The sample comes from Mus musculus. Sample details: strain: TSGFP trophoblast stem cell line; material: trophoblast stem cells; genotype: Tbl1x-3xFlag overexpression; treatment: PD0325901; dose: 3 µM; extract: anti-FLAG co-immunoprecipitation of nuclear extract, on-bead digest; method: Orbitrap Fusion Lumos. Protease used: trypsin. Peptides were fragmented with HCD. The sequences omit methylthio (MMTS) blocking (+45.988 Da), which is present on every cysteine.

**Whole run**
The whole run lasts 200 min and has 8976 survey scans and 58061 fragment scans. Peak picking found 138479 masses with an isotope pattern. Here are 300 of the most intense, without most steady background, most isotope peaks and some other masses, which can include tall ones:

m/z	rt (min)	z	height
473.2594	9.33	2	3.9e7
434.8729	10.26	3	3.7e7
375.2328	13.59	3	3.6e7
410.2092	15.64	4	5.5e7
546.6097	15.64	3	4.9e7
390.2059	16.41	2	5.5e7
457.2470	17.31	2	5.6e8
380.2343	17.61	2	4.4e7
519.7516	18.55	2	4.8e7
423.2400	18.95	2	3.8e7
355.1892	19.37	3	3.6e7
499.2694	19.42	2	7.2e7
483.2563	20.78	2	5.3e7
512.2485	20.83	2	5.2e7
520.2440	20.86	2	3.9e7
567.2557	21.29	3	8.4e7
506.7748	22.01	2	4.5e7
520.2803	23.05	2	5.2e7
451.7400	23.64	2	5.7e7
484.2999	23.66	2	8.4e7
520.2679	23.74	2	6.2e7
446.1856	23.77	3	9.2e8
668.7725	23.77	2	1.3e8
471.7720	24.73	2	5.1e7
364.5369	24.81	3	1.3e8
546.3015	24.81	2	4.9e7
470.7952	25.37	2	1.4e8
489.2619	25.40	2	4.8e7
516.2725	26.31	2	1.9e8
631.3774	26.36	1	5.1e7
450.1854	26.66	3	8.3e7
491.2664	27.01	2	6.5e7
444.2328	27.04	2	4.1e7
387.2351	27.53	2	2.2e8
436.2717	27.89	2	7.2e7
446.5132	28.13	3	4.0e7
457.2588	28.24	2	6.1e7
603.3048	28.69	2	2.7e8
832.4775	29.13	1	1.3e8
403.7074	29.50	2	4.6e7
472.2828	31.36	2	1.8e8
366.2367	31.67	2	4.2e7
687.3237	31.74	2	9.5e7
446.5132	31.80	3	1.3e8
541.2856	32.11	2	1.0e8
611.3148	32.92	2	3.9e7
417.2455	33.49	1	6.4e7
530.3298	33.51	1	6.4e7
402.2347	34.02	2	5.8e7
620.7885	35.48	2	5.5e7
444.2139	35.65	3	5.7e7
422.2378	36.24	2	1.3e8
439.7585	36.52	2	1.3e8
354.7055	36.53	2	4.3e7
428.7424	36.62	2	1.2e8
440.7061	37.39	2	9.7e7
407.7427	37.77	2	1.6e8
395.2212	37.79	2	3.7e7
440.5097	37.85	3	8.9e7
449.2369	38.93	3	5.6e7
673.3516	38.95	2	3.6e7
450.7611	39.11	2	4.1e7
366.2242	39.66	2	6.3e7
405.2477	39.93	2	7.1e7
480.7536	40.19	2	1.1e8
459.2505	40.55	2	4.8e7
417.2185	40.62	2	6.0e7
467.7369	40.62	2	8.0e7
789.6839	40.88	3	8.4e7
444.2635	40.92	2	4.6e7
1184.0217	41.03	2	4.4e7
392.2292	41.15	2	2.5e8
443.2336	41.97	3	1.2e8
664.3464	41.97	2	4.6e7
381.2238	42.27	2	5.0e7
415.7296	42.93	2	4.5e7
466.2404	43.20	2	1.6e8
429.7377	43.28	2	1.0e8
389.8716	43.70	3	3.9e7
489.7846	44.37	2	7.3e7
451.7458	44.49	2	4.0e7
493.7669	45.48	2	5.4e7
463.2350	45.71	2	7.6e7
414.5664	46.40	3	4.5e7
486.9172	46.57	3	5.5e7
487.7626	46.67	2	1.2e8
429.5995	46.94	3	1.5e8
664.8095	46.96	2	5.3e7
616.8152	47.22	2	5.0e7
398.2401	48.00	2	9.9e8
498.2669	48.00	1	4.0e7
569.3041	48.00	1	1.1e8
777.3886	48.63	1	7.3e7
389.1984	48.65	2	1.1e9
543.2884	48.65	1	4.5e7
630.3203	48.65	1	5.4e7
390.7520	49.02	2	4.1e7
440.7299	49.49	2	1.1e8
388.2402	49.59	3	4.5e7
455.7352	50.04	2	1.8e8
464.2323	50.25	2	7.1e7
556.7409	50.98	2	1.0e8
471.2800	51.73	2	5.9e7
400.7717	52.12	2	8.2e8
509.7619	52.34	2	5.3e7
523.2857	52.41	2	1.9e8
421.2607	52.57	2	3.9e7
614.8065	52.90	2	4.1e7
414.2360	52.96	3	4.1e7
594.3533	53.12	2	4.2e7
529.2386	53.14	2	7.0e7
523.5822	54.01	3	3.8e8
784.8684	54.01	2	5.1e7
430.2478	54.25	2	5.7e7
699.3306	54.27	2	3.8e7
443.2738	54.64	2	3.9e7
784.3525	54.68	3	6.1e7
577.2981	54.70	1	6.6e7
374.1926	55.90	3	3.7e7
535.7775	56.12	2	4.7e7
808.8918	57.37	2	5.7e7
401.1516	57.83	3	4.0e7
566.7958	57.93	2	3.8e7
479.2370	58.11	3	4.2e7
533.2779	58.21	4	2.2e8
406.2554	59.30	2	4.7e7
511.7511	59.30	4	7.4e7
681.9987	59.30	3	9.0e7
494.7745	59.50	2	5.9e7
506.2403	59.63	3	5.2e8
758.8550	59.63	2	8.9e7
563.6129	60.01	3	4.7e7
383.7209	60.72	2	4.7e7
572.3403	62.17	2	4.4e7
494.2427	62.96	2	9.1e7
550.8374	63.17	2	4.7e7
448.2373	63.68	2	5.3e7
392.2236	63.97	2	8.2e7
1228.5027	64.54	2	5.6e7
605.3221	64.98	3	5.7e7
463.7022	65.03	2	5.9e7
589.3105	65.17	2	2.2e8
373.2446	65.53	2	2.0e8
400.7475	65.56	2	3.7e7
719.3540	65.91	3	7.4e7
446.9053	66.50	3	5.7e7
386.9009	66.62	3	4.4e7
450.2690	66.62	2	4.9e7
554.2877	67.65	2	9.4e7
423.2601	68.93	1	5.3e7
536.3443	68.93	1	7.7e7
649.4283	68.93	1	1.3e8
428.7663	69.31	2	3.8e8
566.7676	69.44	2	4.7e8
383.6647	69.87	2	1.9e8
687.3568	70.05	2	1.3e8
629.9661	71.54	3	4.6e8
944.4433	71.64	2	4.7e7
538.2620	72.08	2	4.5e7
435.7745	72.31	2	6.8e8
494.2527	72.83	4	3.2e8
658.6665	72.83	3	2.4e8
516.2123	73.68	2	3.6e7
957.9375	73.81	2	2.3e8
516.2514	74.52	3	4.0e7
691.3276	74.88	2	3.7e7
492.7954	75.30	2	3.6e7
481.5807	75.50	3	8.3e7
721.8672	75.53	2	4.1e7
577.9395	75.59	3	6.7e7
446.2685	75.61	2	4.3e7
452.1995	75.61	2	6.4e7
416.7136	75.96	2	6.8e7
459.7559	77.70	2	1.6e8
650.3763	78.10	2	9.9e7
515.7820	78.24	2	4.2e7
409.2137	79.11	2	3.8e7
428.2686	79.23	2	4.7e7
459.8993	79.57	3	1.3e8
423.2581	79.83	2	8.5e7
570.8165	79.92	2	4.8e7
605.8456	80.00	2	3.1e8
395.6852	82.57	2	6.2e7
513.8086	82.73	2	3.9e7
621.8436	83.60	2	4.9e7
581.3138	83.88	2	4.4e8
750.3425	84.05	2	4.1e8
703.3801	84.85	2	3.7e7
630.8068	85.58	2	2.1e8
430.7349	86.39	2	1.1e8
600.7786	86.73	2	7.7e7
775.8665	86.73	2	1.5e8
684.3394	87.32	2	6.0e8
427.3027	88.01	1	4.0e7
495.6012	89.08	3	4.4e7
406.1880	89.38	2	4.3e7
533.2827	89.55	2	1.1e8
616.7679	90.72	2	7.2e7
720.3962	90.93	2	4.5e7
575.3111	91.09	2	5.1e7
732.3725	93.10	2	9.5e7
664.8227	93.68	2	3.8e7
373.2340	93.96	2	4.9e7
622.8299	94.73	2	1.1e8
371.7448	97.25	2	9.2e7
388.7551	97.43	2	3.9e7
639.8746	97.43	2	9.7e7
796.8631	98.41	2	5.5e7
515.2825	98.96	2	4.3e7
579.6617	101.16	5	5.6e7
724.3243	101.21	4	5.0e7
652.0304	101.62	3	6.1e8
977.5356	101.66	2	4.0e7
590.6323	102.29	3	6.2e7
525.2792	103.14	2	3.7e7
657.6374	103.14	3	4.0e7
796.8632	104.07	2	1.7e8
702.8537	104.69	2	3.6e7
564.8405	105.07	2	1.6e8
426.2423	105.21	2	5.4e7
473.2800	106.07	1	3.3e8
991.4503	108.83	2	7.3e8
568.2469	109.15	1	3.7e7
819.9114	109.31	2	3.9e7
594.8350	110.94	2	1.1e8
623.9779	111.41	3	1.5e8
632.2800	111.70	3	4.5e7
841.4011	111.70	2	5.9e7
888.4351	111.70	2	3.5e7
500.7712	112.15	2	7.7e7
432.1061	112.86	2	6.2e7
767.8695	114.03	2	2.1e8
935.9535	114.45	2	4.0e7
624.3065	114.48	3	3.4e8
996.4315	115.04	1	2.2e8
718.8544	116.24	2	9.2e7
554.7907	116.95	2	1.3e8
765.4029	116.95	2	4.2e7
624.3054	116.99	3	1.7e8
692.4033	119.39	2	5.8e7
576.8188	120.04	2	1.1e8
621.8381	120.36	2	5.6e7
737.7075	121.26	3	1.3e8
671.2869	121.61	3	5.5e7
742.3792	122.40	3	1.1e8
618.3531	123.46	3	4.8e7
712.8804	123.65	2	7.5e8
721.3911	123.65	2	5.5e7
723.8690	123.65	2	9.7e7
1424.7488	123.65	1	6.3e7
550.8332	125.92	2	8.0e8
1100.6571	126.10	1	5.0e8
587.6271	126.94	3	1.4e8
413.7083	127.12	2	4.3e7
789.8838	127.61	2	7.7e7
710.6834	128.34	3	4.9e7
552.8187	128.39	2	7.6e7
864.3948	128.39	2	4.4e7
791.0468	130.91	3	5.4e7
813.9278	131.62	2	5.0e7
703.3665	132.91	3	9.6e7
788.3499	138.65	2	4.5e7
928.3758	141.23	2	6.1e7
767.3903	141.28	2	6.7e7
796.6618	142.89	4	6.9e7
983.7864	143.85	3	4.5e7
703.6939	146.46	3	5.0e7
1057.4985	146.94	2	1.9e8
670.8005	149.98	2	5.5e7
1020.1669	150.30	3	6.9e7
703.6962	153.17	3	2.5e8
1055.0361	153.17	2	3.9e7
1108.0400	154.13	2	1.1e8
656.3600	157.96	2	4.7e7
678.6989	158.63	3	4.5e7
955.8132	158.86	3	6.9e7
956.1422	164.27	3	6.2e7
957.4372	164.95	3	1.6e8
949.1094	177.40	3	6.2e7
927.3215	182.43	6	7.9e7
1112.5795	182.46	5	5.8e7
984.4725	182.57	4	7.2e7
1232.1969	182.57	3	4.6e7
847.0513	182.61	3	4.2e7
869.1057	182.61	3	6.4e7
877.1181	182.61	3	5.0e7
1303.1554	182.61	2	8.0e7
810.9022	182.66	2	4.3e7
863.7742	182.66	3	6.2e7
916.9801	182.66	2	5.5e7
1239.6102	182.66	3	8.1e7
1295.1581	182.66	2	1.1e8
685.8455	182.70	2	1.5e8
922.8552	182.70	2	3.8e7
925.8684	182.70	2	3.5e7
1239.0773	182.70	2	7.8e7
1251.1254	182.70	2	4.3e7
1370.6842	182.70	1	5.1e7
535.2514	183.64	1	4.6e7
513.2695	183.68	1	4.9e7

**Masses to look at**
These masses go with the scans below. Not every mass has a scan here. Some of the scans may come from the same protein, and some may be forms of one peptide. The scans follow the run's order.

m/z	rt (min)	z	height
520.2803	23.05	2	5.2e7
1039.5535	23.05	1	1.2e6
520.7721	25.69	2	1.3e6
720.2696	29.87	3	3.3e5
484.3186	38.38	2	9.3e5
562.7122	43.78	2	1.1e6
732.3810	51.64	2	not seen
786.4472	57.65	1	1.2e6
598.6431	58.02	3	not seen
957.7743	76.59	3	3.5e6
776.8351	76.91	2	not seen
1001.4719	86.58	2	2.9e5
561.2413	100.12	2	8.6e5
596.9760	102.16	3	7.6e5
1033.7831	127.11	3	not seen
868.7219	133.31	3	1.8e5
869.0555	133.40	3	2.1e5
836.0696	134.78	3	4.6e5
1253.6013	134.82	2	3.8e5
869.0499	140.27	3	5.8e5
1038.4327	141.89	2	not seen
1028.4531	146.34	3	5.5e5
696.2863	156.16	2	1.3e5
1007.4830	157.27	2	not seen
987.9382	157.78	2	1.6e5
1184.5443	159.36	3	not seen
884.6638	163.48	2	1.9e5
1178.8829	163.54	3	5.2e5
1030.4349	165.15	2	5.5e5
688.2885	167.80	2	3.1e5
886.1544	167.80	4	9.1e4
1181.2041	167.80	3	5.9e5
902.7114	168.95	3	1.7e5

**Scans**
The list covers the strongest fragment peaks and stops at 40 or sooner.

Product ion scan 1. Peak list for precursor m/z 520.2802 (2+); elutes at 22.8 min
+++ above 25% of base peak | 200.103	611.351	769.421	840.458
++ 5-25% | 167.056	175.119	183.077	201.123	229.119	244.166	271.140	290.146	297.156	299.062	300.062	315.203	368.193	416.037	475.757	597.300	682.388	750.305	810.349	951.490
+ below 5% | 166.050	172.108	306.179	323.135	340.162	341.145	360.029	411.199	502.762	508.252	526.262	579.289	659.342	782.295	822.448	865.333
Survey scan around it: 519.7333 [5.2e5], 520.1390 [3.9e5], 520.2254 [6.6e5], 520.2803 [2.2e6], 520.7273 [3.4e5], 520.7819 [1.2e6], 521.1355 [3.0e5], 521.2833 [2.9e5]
Ions assigned:
- 244.166: y2
- 315.203: y3
- 611.351: y6
- 306.179: y6++
- 682.388: y7
- 769.421: y8
- 840.458: y9
- 200.103: b2
- 271.140: b3
- 526.262: b6
- 597.300: b7
- 822.448: y9-H2O
- 951.490: y10-NH3
- 475.757: y10-H2O++
- 183.077: b2-NH3
- 340.162: b4-H2O
- 341.145: b4-NH3
- 411.199: b5-H2O
- 508.252: b6-H2O
- 579.289: b7-H2O
- 172.108: a2
- 297.156: int PAQ
- 368.193: int APAQ
Candidate sequences:
1. AQASAPAQAPK (near certain)
Source protein: Large ribosomal subunit protein eL29 (Rpl29, P47915)

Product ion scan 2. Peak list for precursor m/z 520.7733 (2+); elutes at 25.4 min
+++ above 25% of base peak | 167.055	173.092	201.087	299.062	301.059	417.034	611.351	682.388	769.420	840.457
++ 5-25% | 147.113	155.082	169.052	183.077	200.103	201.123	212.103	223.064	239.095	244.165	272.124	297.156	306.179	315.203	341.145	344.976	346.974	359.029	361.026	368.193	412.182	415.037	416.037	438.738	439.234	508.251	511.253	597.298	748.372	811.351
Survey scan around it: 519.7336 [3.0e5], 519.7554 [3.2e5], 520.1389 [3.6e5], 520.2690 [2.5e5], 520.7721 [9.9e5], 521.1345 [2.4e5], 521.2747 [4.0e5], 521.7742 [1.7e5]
Relative to scan 1, this peptide measures about 0.99 Da heavier. Recurring here: scan 1's y2, y3, y6, y6++, y7, y8 and y9. Shifted by that mass: that scan's b2 to 201.087, b3 to 272.124.
Ions assigned:
- 147.113: y1
- 244.165: y2
- 315.203: y3
- 611.351: y6
- 306.179: y6++
- 682.388: y7
- 769.420: y8
- 840.457: y9
- 201.087: b2
- 272.124: b3
- 183.077: b2-H2O
- 341.145: b4-H2O
- 412.182: b5-H2O
- 173.092: a2
- 200.103: int AQ
- 297.156: int PAQ
- 368.193: int APAQ
Candidate sequences:
1. AQ[Deamidated]ASAPAQAPK (very likely)
Source protein: Large ribosomal subunit protein eL29 (Rpl29, P47915)

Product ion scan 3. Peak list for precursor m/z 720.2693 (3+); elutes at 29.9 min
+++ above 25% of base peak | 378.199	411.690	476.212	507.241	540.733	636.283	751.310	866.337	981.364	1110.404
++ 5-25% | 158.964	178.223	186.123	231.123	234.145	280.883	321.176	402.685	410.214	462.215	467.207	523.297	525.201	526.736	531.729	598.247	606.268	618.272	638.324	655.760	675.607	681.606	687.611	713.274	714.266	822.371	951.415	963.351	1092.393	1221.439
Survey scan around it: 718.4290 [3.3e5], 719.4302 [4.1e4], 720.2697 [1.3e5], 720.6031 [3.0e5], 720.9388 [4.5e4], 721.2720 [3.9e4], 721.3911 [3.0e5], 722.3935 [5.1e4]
Ions assigned:
- 234.145: y2
- 321.176: y3
- 378.199: y4
- 507.241: y5
- 636.283: y6
- 751.310: y7
- 866.337: y8
- 981.364: y9
- 1110.404: y10
- 186.123: b2
- 410.214: b4
- 523.297: b5
- 638.324: b6
- 525.201: b9++
- 618.272: y6-H2O
- 963.351: y9-H2O
- 1092.393: y10-H2O
- 1221.439: y11-H2O
- 822.371: b8-H3PO4
- 411.690: b8-H3PO4++
- 951.415: b9-H3PO4
- 476.212: b9-H3PO4++
- 540.733: b10-H3PO4++
- 598.247: b11-H3PO4++
- 655.760: b12-H3PO4++
- 713.274: b13-H3PO4++
- 687.611: prec-H3PO4+++
- 714.266: prec-H2O+++
Candidate sequences:
1. GKHSLDS[Phospho]DEEDDDEEGSSK (near certain)
Source protein: CD2 antigen cytoplasmic tail-binding protein 2 (Cd2bp2, Q9CWK3)

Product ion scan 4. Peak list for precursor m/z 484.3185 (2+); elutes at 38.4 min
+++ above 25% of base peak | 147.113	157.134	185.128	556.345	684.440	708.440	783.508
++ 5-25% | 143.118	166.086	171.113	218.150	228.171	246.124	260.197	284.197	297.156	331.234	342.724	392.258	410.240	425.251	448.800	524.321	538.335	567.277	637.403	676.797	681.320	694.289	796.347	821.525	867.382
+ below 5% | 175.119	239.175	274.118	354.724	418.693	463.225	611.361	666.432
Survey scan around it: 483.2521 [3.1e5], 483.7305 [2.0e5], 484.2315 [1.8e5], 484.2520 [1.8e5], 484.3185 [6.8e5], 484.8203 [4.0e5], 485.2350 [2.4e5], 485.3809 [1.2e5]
Ions assigned:
- 147.113: y1
- 260.197: y2
- 331.234: y3
- 556.345: y5
- 684.440: y6
- 342.724: y6++
- 783.508: y7
- 392.258: y7++
- 448.800: y8++
- 185.128: b2
- 284.197: b3
- 637.403: b6
- 708.440: b7
- 354.724: b7++
- 821.525: b8
- 157.134: a2
- 228.171: int VK
- 297.156: int PQA
- 410.240: int PQAI
- 425.251: int KPQA
Candidate sequences:
1. ALVKPQAIK (near certain)
Source protein: Large ribosomal subunit protein eL29 (Rpl29, P47915)

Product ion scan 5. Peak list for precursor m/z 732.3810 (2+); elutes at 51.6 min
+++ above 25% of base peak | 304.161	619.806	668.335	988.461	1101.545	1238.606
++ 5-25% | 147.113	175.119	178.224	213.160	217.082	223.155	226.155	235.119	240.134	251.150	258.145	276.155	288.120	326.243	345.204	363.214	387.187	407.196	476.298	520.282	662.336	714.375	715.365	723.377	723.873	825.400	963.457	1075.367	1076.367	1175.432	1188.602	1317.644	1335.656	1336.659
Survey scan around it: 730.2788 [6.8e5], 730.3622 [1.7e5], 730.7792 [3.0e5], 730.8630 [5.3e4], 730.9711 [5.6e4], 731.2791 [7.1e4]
Ions assigned:
- 147.113: y1
- 276.155: y2
- 662.336: y6
- 825.400: y7
- 988.461: y8
- 1101.545: y9
- 1238.606: y10
- 619.806: y10++
- 1335.656: y11
- 668.335: y11++
- 226.155: b2
- 363.214: b3
- 476.298: b4
- 1188.602: b10
- 1317.644: b11
- 258.145: y2-H2O
- 387.187: y3-H2O
- 345.204: b3-H2O
- 723.377: prec-H2O++
- 723.873: prec-NH3++
- 223.155: int HI-CO
- 235.119: int PH
- 251.150: int HI
- 1336.659: y11 iso1
Candidate sequences:
1. KPHIYYGSLEEK (near certain)
Source protein: U4/U6 small nuclear ribonucleoprotein Prp4 (Prpf4, Q9DAW6)

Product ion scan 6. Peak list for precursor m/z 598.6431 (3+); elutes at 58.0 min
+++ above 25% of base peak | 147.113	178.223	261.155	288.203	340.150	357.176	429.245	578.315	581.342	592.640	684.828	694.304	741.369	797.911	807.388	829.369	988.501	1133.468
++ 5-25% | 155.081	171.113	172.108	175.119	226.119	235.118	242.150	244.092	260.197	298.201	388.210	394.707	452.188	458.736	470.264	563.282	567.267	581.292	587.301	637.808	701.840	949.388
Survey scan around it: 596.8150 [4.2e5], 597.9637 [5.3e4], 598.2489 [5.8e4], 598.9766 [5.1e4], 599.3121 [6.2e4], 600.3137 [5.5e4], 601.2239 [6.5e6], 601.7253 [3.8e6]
Ions assigned:
- 147.113: y1
- 261.155: y2
- 988.501: y9
- 563.282: y10++
- 684.828: y12++
- 741.369: y13++
- 797.911: y14++
- 394.707: b7-H2O++
- 458.736: b9-H2O++
- 637.808: b12-H2O++
- 701.840: b13-H2O++
- 172.108: a2
- 592.640: prec-H2O+++
- 242.150: int QL
- 244.092: int NE
- 357.176: int LNE
Candidate sequences:
1. QALLNEHGATQEQLNK (very likely)
Source protein: Hyaluronan mediated motility receptor (Hmmr, Q00547)

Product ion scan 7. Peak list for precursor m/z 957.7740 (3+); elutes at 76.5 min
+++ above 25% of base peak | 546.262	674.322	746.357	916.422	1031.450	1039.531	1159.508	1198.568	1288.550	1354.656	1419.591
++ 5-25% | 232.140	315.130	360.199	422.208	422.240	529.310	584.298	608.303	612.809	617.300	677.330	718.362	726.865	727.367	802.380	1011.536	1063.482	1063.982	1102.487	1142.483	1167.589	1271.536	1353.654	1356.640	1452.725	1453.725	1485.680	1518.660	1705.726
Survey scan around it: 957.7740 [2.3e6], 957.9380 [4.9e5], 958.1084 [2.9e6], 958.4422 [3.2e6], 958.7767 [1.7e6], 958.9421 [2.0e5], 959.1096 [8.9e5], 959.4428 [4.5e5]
Ions assigned: no ion series assigned
Candidate sequences: unassigned

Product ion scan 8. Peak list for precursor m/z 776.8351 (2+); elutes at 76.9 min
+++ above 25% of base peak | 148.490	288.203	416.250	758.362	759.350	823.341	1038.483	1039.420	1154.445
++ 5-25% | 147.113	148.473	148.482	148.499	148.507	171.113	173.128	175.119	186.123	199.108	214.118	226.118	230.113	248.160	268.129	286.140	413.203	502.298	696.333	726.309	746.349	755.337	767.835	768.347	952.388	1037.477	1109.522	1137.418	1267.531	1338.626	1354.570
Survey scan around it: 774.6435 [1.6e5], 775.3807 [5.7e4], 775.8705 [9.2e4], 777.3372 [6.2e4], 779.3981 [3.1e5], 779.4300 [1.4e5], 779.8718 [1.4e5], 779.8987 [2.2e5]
Ions assigned:
- 147.113: y1
- 248.160: y2
- 416.250: y4
- 823.341: y8
- 952.388: y9
- 1039.420: y10
- 1154.445: y11
- 1267.531: y12
- 1354.570: y13
- 726.309: y14++
- 199.108: b2
- 286.140: b3
- 1137.418: b11
- 268.129: b3-H2O
- 171.113: a2
- 767.835: prec-H2O++
- 413.203: int PSLD
Candidate sequences:
1. TPSLDSEGSNCPATK (near certain)
Source protein: Agrin (Agrn, A2ASQ1)

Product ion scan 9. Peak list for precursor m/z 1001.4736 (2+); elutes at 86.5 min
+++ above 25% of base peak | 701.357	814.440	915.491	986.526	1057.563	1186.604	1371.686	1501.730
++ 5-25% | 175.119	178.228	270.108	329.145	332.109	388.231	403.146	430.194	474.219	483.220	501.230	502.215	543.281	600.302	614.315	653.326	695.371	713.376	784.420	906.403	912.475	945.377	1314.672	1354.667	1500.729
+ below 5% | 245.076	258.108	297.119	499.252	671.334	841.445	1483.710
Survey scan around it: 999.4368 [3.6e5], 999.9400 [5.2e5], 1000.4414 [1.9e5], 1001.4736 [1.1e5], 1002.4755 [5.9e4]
Ions assigned:
- 175.119: y1
- 388.231: y4
- 701.357: y7
- 814.440: y8
- 915.491: y9
- 986.526: y10
- 1057.563: y11
- 1186.604: y12
- 1314.672: y13
- 1371.686: y14
- 1500.729: y15
- 403.146: b4
- 502.215: b5
- 945.377: b9
- 1354.667: y14-NH3
- 1483.710: y15-NH3
- 270.108: b3-H2O
- 474.219: a5
- 245.076: int ED
- 258.108: int QE
- 329.145: int QEA
- 332.109: int SED
- 1501.730: y15 iso1
Candidate sequences:
1. ASEDVEGQEAATLPSEGGVR (near certain)
Source protein: CD2 antigen cytoplasmic tail-binding protein 2 (Cd2bp2, Q9CWK3)

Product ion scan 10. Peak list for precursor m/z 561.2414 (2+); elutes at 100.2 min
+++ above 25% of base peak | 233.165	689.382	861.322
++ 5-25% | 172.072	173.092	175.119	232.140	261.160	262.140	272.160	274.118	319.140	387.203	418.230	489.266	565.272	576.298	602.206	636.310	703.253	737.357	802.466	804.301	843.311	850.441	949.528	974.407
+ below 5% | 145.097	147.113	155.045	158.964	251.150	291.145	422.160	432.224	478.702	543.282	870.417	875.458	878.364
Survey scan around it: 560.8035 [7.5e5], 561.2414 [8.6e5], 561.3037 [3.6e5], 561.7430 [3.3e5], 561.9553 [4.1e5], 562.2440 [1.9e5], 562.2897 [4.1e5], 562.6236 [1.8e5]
Ions assigned:
- 175.119: y1
- 602.206: y4
- 703.253: y5
- 804.301: y6
- 861.322: y7
- 974.407: y8
- 261.160: b2
- 843.311: y7-H2O
- 422.160: y7-H2O++
- 478.702: y8-H2O++
- 233.165: a2
- 272.160: int LGT
Candidate sequences:
1. FLGTTCYDR (near certain)
Source protein: U4/U6 small nuclear ribonucleoprotein Prp4 (Prpf4, Q9DAW6)
Looks chimeric with: GNFILSAGVDK, charge 2, m/z 560.80; its peaks: y1 147.113, b2 172.072, y2 262.140, b3 319.140, y4 418.230, b4 432.224, y5 489.266, y6 576.298, y7 689.382, y8 802.466

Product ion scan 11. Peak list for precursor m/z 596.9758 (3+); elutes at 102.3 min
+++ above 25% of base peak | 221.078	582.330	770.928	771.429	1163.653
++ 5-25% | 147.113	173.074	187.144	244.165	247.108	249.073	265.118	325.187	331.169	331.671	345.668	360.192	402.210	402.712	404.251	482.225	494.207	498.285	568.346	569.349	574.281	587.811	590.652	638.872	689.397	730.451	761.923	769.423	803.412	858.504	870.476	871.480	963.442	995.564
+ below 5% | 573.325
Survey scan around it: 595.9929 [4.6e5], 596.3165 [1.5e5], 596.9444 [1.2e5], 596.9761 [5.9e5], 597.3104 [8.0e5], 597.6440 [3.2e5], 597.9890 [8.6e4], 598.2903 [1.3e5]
Ions assigned:
- 147.113: y1
- 404.251: y4
- 730.451: y7
- 858.504: y8
- 995.564: y9
- 498.285: y9++
- 1163.653: y11
- 582.330: y11++
- 638.872: y12++
- 689.397: y13++
- 770.928: y14++
- 249.073: b2
- 573.325: y11-H2O++
- 761.923: y14-H2O++
- 221.078: a2
- 247.108: int YT-H2O
- 265.118: int YT
- 771.429: y14++ iso1
Candidate sequences:
1. CVYTIPAHQNLVTGVK (near certain)
Source protein: U4/U6 small nuclear ribonucleoprotein Prp4 (Prpf4, Q9DAW6)

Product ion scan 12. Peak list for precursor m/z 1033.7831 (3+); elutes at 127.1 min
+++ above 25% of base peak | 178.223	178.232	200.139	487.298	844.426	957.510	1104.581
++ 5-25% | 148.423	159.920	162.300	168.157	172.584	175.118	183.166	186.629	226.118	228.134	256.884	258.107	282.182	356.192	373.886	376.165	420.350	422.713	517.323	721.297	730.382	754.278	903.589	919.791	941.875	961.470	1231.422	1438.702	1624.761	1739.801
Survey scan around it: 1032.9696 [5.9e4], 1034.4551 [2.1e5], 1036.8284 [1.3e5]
Ions assigned:
- 175.118: y1
- 487.298: y4
- 730.382: y6
- 844.426: y7
- 422.713: y7++
- 957.510: y8
- 1104.581: y9
- 1438.702: y12
- 1624.761: y14
- 1739.801: y15
- 228.134: b2
- 356.192: b3
- 200.139: a2
- 258.107: int QE
Candidate sequences:
1. NLQEEM[Oxidation]EEGHFDADGNYFLNQDAQIR (very likely)
Source protein: CD2 antigen cytoplasmic tail-binding protein 2 (Cd2bp2, Q9CWK3)

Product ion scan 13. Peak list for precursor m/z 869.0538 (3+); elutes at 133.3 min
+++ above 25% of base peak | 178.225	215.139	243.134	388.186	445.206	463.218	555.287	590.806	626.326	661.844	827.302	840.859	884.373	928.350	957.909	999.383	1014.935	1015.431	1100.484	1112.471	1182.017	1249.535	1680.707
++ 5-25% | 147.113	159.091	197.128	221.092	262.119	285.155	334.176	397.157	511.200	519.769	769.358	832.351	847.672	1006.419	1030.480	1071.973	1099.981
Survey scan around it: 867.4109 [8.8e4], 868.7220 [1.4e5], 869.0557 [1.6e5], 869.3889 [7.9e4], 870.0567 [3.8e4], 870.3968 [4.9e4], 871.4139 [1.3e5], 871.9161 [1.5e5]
Ions assigned:
- 147.113: y1
- 397.157: y3
- 511.200: y4
- 827.302: y8
- 928.350: y9
- 999.383: y10
- 1112.471: y11
- 1249.535: y12
- 1680.707: y16
- 840.859: y16++
- 884.373: y17++
- 957.909: y18++
- 1014.935: y19++
- 1099.981: y21++
- 243.134: b2
- 463.218: b4
- 832.351: y16-NH3++
- 1006.419: y19-NH3++
- 388.186: b3-H2O
- 445.206: b4-H2O
- 215.139: a2
- 221.092: int YG
- 262.119: int NF
- 285.155: int GIN
- 334.176: int IYG
- 1015.431: y19++ iso1
- 1100.484: y21++ iso1
Candidate sequences:
1. EIYGINFSPNGYHIATGSGDNTCK isolated at M+1 (likely)
2. EIYGIN[Deamidated]FSPNGYHIATGSGDNTCK (long shot)
A deamidated peptide is hard to tell from a heavier isotope of the unmodified one.
Source protein: U4/U6 small nuclear ribonucleoprotein Prp4 (Prpf4, Q9DAW6)

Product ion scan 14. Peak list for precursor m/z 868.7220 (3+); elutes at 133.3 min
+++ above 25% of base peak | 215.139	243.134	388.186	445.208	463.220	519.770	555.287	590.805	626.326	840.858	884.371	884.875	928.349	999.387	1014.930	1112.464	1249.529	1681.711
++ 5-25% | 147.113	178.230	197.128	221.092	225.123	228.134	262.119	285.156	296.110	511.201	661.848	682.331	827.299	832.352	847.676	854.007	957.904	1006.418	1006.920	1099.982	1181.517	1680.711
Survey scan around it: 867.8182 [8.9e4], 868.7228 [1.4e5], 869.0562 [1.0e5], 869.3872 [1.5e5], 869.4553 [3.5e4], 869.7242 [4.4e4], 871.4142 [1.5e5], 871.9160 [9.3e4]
Ions assigned:
- 147.113: y1
- 296.110: y2
- 511.201: y4
- 827.299: y8
- 928.349: y9
- 999.387: y10
- 1112.464: y11
- 1249.529: y12
- 1680.711: y16
- 840.858: y16++
- 884.371: y17++
- 957.904: y18++
- 1014.930: y19++
- 1099.982: y21++
- 1181.517: y22++
- 243.134: b2
- 463.220: b4
- 832.352: y16-NH3++
- 1006.418: y19-NH3++
- 225.123: b2-H2O
- 388.186: b3-H2O
- 445.208: b4-H2O
- 215.139: a2
- 221.092: int YG
- 228.134: int IN
- 262.119: int NF
- 285.156: int GIN
- 682.331: int PNGYHI
- 884.875: y17++ iso1
- 1006.920: y19-NH3++ iso1
- 1681.711: y16 iso1
Candidate sequences:
1. EIYGINFSPNGYHIATGSGDNTCK (near certain)
Source protein: U4/U6 small nuclear ribonucleoprotein Prp4 (Prpf4, Q9DAW6)

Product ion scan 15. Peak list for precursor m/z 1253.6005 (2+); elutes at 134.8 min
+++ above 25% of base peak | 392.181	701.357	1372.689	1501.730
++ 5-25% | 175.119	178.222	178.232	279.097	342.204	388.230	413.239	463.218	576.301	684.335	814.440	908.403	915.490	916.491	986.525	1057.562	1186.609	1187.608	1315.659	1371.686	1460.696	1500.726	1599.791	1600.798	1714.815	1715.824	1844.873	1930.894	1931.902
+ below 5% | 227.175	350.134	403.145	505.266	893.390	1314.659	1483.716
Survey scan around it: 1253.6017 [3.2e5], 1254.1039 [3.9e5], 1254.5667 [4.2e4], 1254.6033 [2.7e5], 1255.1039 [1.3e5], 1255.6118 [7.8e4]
Relative to scan 9, this peptide measures about 504.25 Da heavier. Recurring here: that scan's y8, y9, y10, y11, y12, y13, y14 and y15.
Ions assigned:
- 175.119: y1
- 388.230: y4
- 701.357: y7
- 814.440: y8
- 915.490: y9
- 986.525: y10
- 1057.562: y11
- 1186.609: y12
- 1314.659: y13
- 1371.686: y14
- 1500.726: y15
- 1599.791: y16
- 1714.815: y17
- 1930.894: y19
- 279.097: b2
- 392.181: b3
- 505.266: b4
- 576.301: b5
- 684.335: y7-NH3
- 227.175: int IL
- 342.204: int DIL
- 403.145: int ASED
- 413.239: int DILA
- 1187.608: y12 iso1
- 1372.689: y14 iso1
- 1501.730: y15 iso1
Candidate sequences:
1. YDILASEDVEGQEAATLPSEGGVR (near certain)
Source protein: CD2 antigen cytoplasmic tail-binding protein 2 (Cd2bp2, Q9CWK3)

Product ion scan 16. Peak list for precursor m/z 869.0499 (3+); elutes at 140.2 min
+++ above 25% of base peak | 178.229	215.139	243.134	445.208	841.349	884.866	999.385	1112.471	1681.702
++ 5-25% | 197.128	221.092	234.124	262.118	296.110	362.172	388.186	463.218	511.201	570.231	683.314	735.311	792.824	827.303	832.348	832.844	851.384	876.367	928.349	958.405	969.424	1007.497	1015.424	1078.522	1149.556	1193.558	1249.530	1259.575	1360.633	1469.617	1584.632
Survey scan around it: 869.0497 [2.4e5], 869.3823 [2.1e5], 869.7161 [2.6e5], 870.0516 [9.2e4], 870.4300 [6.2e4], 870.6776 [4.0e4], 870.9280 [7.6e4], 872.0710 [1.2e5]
Against scan 14, the neutral mass is about 0.98 Da heavier. The peaks in common include scan 14's b4, y2, y4, y8, y9, y10, y11 and y12. Shifted by that mass, divided by the ion's charge: that scan's y16 to 1681.702, y16++ to 841.349, y17++ to 884.866, y18++ to 958.405, y19++ to 1015.424.
Ions assigned:
- 296.110: y2
- 511.201: y4
- 827.303: y8
- 928.349: y9
- 999.385: y10
- 1112.471: y11
- 1249.530: y12
- 1469.617: y14
- 735.311: y14++
- 1584.632: y15
- 792.824: y15++
- 1681.702: y16
- 841.349: y16++
- 884.866: y17++
- 958.405: y18++
- 1015.424: y19++
- 243.134: b2
- 463.218: b4
- 1193.558: b11
- 832.348: y16-H2O++
- 832.844: y16-NH3++
- 388.186: b3-H2O
- 445.208: b4-H2O
- 215.139: a2
- 221.092: int YG
- 234.124: int NF-CO
- 262.118: int NF
- 570.231: int PN[Deamidated]GYH
- 683.314: int PN[Deamidated]GYHI
Candidate sequences:
1. EIYGINFSPN[Deamidated]GYHIATGSGDNTCK (near certain)
Source protein: U4/U6 small nuclear ribonucleoprotein Prp4 (Prpf4, Q9DAW6)

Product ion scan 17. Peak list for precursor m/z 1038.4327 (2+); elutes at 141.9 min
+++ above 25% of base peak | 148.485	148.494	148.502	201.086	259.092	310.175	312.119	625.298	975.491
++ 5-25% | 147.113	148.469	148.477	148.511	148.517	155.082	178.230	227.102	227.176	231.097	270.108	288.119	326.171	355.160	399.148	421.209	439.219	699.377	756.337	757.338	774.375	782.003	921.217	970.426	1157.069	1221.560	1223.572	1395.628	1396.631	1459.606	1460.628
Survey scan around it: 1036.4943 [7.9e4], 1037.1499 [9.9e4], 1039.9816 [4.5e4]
Ions assigned:
- 147.113: y1
- 310.175: y2
- 439.219: y3
- 625.298: y4
- 756.337: y5
- 970.426: y7
- 259.092: b2
- 421.209: y3-H2O
- 1223.572: y10-CH4SO
- 1395.628: y12-CH4SO
- 312.119: b3-H2O
- 231.097: a2
- 270.108: int AES-H2O
- 288.119: int AES
- 1396.631: y12-CH4SO iso1
Candidate sequences:
1. EEAESAGDGLM[Oxidation]DVMWEYK (very likely)
Source protein: CD2 antigen cytoplasmic tail-binding protein 2 (Cd2bp2, Q9CWK3)

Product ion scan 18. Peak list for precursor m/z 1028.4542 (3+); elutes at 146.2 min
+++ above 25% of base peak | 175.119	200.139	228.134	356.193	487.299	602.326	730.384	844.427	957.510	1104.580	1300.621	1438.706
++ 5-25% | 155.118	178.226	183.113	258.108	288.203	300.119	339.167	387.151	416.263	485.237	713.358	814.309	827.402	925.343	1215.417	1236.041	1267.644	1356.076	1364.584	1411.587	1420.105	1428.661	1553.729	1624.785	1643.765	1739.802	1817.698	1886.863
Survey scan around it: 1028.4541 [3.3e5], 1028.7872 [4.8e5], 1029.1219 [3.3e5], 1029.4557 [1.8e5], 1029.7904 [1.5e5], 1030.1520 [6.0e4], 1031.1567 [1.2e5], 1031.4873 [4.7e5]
Relative to scan 12, the neutral mass is about 15.99 Da lighter. The peaks in common include scan 12's y4, y6, y7, y8, y9, y12, y14 and y15.
Ions assigned:
- 175.119: y1
- 288.203: y2
- 416.263: y3
- 487.299: y4
- 602.326: y5
- 730.384: y6
- 844.427: y7
- 957.510: y8
- 1104.580: y9
- 1267.644: y10
- 1438.706: y12
- 1553.729: y13
- 1624.785: y14
- 1739.802: y15
- 1886.863: y16
- 1364.584: y23++
- 228.134: b2
- 356.193: b3
- 485.237: b4
- 713.358: y6-NH3
- 827.402: y7-NH3
- 1356.076: y23-NH3++
- 1420.105: y24-NH3++
- 339.167: b3-NH3
- 200.139: a2
- 258.108: int QE
- 387.151: int QEE
Candidate sequences:
1. NLQEEMEEGHFDADGNYFLNQDAQIR (near certain)
Source protein: CD2 antigen cytoplasmic tail-binding protein 2 (Cd2bp2, Q9CWK3)

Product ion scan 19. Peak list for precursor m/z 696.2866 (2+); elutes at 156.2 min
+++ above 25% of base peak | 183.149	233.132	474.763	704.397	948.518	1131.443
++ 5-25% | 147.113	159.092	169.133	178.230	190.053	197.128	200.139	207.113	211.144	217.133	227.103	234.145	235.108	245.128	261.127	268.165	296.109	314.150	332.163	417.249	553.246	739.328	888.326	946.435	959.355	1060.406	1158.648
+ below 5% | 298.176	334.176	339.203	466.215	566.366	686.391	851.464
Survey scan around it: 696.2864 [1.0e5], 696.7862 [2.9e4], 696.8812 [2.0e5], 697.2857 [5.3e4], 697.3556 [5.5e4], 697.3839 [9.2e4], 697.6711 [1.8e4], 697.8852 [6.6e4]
Ions assigned:
- 147.113: y1
- 296.109: y2
- 466.215: y4
- 553.246: y5
- 739.328: y6
- 888.326: y7
- 959.355: y8
- 1060.406: y9
- 1131.443: y10
- 261.127: b2
- 332.163: b3
- 197.128: b2-CH4SO
- 268.165: b3-CH4SO
- 314.150: b3-H2O
- 233.132: a2
- 159.092: imm W
Candidate sequences:
1. M[Oxidation]LATACWSGLCK (near certain)
Source protein: U4/U6 small nuclear ribonucleoprotein Prp4 (Prpf4, Q9DAW6)
Looks chimeric with: FSPIPFPPLSYK, charge 2, m/z 696.88; its peaks: b2 235.108, y6 704.397, y7 851.464, y8 948.518, y10 1158.648

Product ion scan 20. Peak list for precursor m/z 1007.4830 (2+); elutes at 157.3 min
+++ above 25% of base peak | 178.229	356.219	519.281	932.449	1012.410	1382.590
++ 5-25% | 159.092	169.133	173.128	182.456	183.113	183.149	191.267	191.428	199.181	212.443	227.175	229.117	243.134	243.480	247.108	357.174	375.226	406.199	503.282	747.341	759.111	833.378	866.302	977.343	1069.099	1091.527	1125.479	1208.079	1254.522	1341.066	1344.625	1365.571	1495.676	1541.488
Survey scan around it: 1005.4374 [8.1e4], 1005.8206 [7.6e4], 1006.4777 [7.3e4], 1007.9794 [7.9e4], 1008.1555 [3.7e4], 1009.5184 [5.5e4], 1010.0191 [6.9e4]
Ions assigned:
- 375.226: y3
- 503.282: y4
- 1012.410: y9
- 1125.479: y10
- 1254.522: y11
- 1382.590: y12
- 1495.676: y13
- 227.175: b2
- 356.219: b3
- 519.281: b4
- 1365.571: y12-NH3
- 199.181: a2
- 357.174: int QVE
- 406.199: int LEY
Candidate sequences:
1. LLEYIQEISCASDQVEK (near certain)
Source protein: Hyaluronan mediated motility receptor (Hmmr, Q00547)

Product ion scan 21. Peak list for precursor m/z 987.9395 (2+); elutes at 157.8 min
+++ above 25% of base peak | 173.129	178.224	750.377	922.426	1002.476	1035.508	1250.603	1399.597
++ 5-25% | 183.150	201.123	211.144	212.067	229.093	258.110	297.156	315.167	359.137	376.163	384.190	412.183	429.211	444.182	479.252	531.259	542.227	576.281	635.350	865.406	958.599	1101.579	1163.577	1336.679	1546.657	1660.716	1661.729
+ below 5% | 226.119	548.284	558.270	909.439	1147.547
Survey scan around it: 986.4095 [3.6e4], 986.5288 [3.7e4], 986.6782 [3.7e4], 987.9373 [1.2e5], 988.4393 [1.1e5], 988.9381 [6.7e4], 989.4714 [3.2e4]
Ions assigned:
- 479.252: y4
- 635.350: y5
- 750.377: y6
- 865.406: y7
- 922.426: y8
- 1035.508: y9
- 1163.577: y10
- 1250.603: y11
- 1399.597: y12
- 1546.657: y13
- 1660.716: y14
- 201.123: b2
- 315.167: b3
- 429.211: b4
- 576.281: b5
- 297.156: b3-H2O
- 412.183: b4-NH3
- 558.270: b5-H2O
- 173.129: a2
- 548.284: a5
- 183.150: int PI-CO
- 211.144: int PI
- 229.093: int NN
- 376.163: int NNF
- 444.182: int GDDR
- 1661.729: y14 iso1
Candidate sequences:
1. SLNNFCSQIGDDRPISY (near certain)
Source protein: U4/U6 small nuclear ribonucleoprotein Prp4 (Prpf4, Q9DAW6)

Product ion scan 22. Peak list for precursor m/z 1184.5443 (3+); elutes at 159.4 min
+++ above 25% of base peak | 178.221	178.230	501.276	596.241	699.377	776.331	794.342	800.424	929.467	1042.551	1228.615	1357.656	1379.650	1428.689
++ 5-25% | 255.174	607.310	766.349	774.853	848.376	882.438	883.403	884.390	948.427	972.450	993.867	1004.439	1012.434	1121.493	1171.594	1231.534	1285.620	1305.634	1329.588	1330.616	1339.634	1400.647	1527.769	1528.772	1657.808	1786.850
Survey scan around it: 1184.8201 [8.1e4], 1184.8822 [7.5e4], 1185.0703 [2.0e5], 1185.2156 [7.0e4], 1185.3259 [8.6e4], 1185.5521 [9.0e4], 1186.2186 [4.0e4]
Ions assigned:
- 501.276: y4
- 699.377: y6
- 800.424: y7
- 929.467: y8
- 1042.551: y9
- 1171.594: y10
- 1228.615: y11
- 1357.656: y12
- 1428.689: y13
- 1527.769: y14
- 1330.616: y24++
- 596.241: b6
- 794.342: b8
- 1285.620: b13
- 1400.647: b14
- 883.403: b17++
- 1012.434: b19++
- 776.331: b8-H2O
- 766.349: a8
- 607.310: int PPPSLD
- 1528.772: y14 iso1
Candidate sequences:
1. AQGSHDPTPPPSLDM[Oxidation]FAEEVAEGELETPTPTQR isolated at M+1 (near certain)
Source protein: CD2 antigen cytoplasmic tail-binding protein 2 (Cd2bp2, Q9CWK3)

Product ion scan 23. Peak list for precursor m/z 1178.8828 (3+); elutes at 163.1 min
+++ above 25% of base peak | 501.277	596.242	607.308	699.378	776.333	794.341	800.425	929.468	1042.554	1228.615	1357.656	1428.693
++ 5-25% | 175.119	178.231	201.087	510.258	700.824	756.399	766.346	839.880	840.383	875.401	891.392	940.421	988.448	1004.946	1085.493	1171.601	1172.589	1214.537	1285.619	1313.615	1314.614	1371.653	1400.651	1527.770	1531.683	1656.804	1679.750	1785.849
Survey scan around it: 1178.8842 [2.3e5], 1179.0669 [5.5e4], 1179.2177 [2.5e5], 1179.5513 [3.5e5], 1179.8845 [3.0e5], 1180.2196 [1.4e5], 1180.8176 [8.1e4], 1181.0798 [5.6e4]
Ions assigned:
- 175.119: y1
- 501.277: y4
- 699.378: y6
- 800.425: y7
- 929.468: y8
- 1042.554: y9
- 1171.601: y10
- 1228.615: y11
- 1357.656: y12
- 1428.693: y13
- 1527.770: y14
- 1656.804: y15
- 1785.849: y16
- 596.242: b6
- 794.341: b8
- 891.392: b9
- 988.448: b10
- 1085.493: b11
- 1285.619: b13
- 1400.651: b14
- 700.824: b14++
- 1531.683: b15
- 766.346: b15++
- 839.880: b16++
- 875.401: b17++
- 1313.615: y24-H2O++
- 776.333: b8-H2O
- 201.087: int AE
- 510.258: int PPSLD
- 607.308: int PPPSLD
- 840.383: b16++ iso1
Candidate sequences:
1. AQGSHDPTPPPSLDMFAEEVAEGELETPTPTQR (near certain)
Source protein: CD2 antigen cytoplasmic tail-binding protein 2 (Cd2bp2, Q9CWK3)

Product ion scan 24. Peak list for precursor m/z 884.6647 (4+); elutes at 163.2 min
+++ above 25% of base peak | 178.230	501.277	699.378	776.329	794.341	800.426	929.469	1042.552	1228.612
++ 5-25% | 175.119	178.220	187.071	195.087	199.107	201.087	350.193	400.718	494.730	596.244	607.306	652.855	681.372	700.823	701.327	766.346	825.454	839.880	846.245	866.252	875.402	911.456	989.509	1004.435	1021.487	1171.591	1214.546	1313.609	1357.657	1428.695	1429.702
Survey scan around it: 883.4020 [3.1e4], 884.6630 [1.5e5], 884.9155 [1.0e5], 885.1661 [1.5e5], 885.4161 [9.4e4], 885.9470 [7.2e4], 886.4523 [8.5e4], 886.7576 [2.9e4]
Ions assigned:
- 175.119: y1
- 501.277: y4
- 699.378: y6
- 350.193: y6++
- 800.426: y7
- 400.718: y7++
- 929.469: y8
- 1042.552: y9
- 1171.591: y10
- 1228.612: y11
- 1357.657: y12
- 1428.695: y13
- 596.244: b6
- 794.341: b8
- 494.730: b10++
- 700.823: b14++
- 766.346: b15++
- 839.880: b16++
- 875.402: b17++
- 1004.435: b19++
- 681.372: y6-H2O
- 911.456: y8-H2O
- 1313.609: y24-H2O++
- 776.329: b8-H2O
- 187.071: int EG
- 199.107: int PT
- 201.087: int AE
- 607.306: int PPPSLD
- 701.327: b14++ iso1
- 1429.702: y13 iso1
Candidate sequences:
1. AQGSHDPTPPPSLDMFAEEVAEGELETPTPTQR isolated at M+1 (near certain)
Source protein: CD2 antigen cytoplasmic tail-binding protein 2 (Cd2bp2, Q9CWK3)

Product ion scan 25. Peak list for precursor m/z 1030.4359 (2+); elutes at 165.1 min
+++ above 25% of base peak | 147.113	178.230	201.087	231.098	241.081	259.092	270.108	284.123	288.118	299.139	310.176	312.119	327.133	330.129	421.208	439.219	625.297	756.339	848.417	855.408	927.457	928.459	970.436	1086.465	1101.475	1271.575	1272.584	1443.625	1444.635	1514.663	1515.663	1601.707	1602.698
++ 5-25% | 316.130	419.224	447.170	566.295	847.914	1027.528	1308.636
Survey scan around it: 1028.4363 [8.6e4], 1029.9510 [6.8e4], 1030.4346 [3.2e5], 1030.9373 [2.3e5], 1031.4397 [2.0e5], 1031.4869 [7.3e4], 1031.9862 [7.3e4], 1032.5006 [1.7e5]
Compared with scan 17, the neutral mass is about 15.99 Da lighter. Recurring here: scan 17's b2, y1, y2, y3, y4, y5 and y7.
Ions assigned:
- 147.113: y1
- 310.176: y2
- 439.219: y3
- 625.297: y4
- 756.339: y5
- 855.408: y6
- 970.436: y7
- 1101.475: y8
- 1271.575: y10
- 1443.625: y12
- 1514.663: y13
- 1601.707: y14
- 259.092: b2
- 330.129: b3
- 421.208: y3-H2O
- 241.081: b2-H2O
- 312.119: b3-H2O
- 231.098: a2
- 201.087: int EA
- 270.108: int AES-H2O
- 288.118: int AES
- 316.130: int WE
- 447.170: int MWE
- 1272.584: y10 iso1
- 1444.635: y12 iso1
- 1515.663: y13 iso1
- 1602.698: y14 iso1
Candidate sequences:
1. EEAESAGDGLMDVMWEYK (near certain)
Source protein: CD2 antigen cytoplasmic tail-binding protein 2 (Cd2bp2, Q9CWK3)

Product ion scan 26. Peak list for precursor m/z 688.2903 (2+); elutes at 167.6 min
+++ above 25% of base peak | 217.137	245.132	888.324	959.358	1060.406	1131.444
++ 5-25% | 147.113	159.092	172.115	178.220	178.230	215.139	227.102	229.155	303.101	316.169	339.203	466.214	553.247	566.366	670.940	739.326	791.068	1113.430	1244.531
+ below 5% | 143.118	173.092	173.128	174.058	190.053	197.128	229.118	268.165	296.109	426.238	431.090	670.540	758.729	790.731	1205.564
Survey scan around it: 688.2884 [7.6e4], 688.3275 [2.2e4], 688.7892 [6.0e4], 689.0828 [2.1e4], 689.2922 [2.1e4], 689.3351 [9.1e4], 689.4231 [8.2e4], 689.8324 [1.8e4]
Relative to scan 19, this peptide measures about 15.99 Da lighter. Recurring here: scan 19's y2, y4, y5, y6, y7, y8, y9 and y10. Shifted by that mass: scan 19's b2 to 245.132, b3 to 316.169.
Ions assigned:
- 147.113: y1
- 296.109: y2
- 466.214: y4
- 553.247: y5
- 739.326: y6
- 888.324: y7
- 959.358: y8
- 1060.406: y9
- 1131.444: y10
- 1244.531: y11
- 245.132: b2
- 316.169: b3
- 1113.430: y10-H2O
- 217.137: a2
- 173.092: int AT
- 159.092: imm W
Candidate sequences:
1. MLATACWSGLCK (near certain)
Source protein: U4/U6 small nuclear ribonucleoprotein Prp4 (Prpf4, Q9DAW6)

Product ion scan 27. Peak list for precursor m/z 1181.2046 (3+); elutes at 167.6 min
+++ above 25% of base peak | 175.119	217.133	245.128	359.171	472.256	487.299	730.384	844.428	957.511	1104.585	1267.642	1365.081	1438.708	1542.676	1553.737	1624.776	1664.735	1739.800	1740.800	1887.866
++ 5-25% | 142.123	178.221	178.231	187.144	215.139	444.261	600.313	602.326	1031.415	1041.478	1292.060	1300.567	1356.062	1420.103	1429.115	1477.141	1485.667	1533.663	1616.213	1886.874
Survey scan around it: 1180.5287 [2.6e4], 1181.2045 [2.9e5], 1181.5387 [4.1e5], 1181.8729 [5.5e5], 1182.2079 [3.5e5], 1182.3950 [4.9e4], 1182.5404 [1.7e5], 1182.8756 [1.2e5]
Relative to scan 18, this peptide measures about 458.25 Da heavier. The peaks in common include scan 18's y8, y9, y10, y12, y13, y14, y15 and y16.
Ions assigned:
- 175.119: y1
- 487.299: y4
- 602.326: y5
- 730.384: y6
- 844.428: y7
- 957.511: y8
- 1104.585: y9
- 1267.642: y10
- 1438.708: y12
- 1553.737: y13
- 1624.776: y14
- 1739.800: y15
- 1886.874: y16
- 215.139: b2
- 1356.062: y23-NH3++
- 1420.103: y24-NH3++
- 1533.663: y26-NH3++
- 187.144: a2
- 217.133: int PF-CO
- 245.128: int PF
- 359.171: int PFN
- 472.256: int PFNL
- 600.313: int PFNLQ
- 1740.800: y15 iso1
- 1887.866: y16 iso1
Candidate sequences:
1. ITPFNLQEEMEEGHFDADGNYFLNQDAQIR (very likely)
Source protein: CD2 antigen cytoplasmic tail-binding protein 2 (Cd2bp2, Q9CWK3)

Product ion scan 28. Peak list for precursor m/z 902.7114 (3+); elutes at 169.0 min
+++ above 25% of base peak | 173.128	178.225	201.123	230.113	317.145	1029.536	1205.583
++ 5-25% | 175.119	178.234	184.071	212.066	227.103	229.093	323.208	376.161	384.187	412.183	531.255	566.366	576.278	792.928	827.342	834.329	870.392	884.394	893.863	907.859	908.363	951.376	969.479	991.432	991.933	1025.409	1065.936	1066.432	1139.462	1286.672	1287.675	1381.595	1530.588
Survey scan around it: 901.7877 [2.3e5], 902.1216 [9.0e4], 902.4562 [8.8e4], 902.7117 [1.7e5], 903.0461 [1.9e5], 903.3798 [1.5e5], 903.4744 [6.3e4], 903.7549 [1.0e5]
Ions assigned:
- 230.113: y2
- 317.145: y3
- 827.342: y14++
- 991.432: y17++
- 1065.936: y18++
- 1139.462: y19++
- 201.123: b2
- 576.278: b5
- 412.183: b4-NH3
- 173.128: a2
- 376.161: int NNF
- 991.933: y17++ iso1
- 1066.432: y18++ iso1
Candidate sequences:
1. SLNNFCSQIGDDRPISYCHFSPN (very likely)
Source protein: U4/U6 small nuclear ribonucleoprotein Prp4 (Prpf4, Q9DAW6)

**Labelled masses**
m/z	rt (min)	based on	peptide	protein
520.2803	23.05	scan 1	AQASAPAQAPK	Rpl29
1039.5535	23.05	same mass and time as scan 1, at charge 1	AQASAPAQAPK	Rpl29
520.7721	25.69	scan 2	AQ[Deamidated]ASAPAQAPK	Rpl29
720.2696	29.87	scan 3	GKHSLDS[Phospho]DEEDDDEEGSSK	Cd2bp2
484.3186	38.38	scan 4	ALVKPQAIK	Rpl29
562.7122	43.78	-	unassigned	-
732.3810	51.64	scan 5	KPHIYYGSLEEK	Prpf4
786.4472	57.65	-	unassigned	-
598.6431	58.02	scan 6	QALLNEHGATQEQLNK	Hmmr
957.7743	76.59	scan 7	unassigned	-
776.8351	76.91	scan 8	TPSLDSEGSNCPATK	Agrn
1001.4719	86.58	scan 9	ASEDVEGQEAATLPSEGGVR	Cd2bp2
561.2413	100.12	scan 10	FLGTTCYDR	Prpf4
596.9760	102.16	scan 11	CVYTIPAHQNLVTGVK	Prpf4
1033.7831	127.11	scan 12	NLQEEM[Oxidation]EEGHFDADGNYFLNQDAQIR	Cd2bp2
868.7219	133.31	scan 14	EIYGINFSPNGYHIATGSGDNTCK	Prpf4
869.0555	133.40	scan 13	EIYGINFSPNGYHIATGSGDNTCK isolated at M+1 (uncertain)	Prpf4
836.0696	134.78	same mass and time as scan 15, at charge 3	YDILASEDVEGQEAATLPSEGGVR	Cd2bp2
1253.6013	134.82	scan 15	YDILASEDVEGQEAATLPSEGGVR	Cd2bp2
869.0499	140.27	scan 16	EIYGINFSPN[Deamidated]GYHIATGSGDNTCK	Prpf4
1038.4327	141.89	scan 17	EEAESAGDGLM[Oxidation]DVMWEYK	Cd2bp2
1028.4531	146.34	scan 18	NLQEEMEEGHFDADGNYFLNQDAQIR	Cd2bp2
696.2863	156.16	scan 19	M[Oxidation]LATACWSGLCK	Prpf4
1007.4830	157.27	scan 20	LLEYIQEISCASDQVEK	Hmmr
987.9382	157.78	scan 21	SLNNFCSQIGDDRPISY	Prpf4
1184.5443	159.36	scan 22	AQGSHDPTPPPSLDM[Oxidation]FAEEVAEGELETPTPTQR isolated at M+1	Cd2bp2
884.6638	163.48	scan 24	AQGSHDPTPPPSLDMFAEEVAEGELETPTPTQR isolated at M+1	Cd2bp2
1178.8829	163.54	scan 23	AQGSHDPTPPPSLDMFAEEVAEGELETPTPTQR	Cd2bp2
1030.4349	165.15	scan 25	EEAESAGDGLMDVMWEYK	Cd2bp2
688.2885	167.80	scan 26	MLATACWSGLCK	Prpf4
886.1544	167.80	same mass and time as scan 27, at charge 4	ITPFNLQEEMEEGHFDADGNYFLNQDAQIR	Cd2bp2
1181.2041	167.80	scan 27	ITPFNLQEEMEEGHFDADGNYFLNQDAQIR	Cd2bp2
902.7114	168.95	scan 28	SLNNFCSQIGDDRPISYCHFSPN	Prpf4

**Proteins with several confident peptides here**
- Scans 1, 2 and 4: 2 peptides of Large ribosomal subunit protein eL29 (Rpl29, P47915). These scans cover residues 74-82 and 135-145 of its 160 residues.
- Scans 3, 9, 12, 15, 17, 18, 22, 23, 24, 25 and 27: 7 peptides of CD2 antigen cytoplasmic tail-binding protein 2 (Cd2bp2, Q9CWK3). These scans cover residues 43-115 and 237-287 of its 342 residues.
- Scans 5, 10, 11, 13, 14, 16, 19, 21, 26 and 28: 7 peptides of U4/U6 small nuclear ribonucleoprotein Prp4 (Prpf4, Q9DAW6). These scans cover residues 26-37, 219-241, 244-255, 336-344, 408-431 and 440-455 of its 521 residues.
- Scans 6 and 20: 2 peptides of Hyaluronan mediated motility receptor (Hmmr, Q00547). These scans cover residues 234-250 and 689-704 of its 794 residues.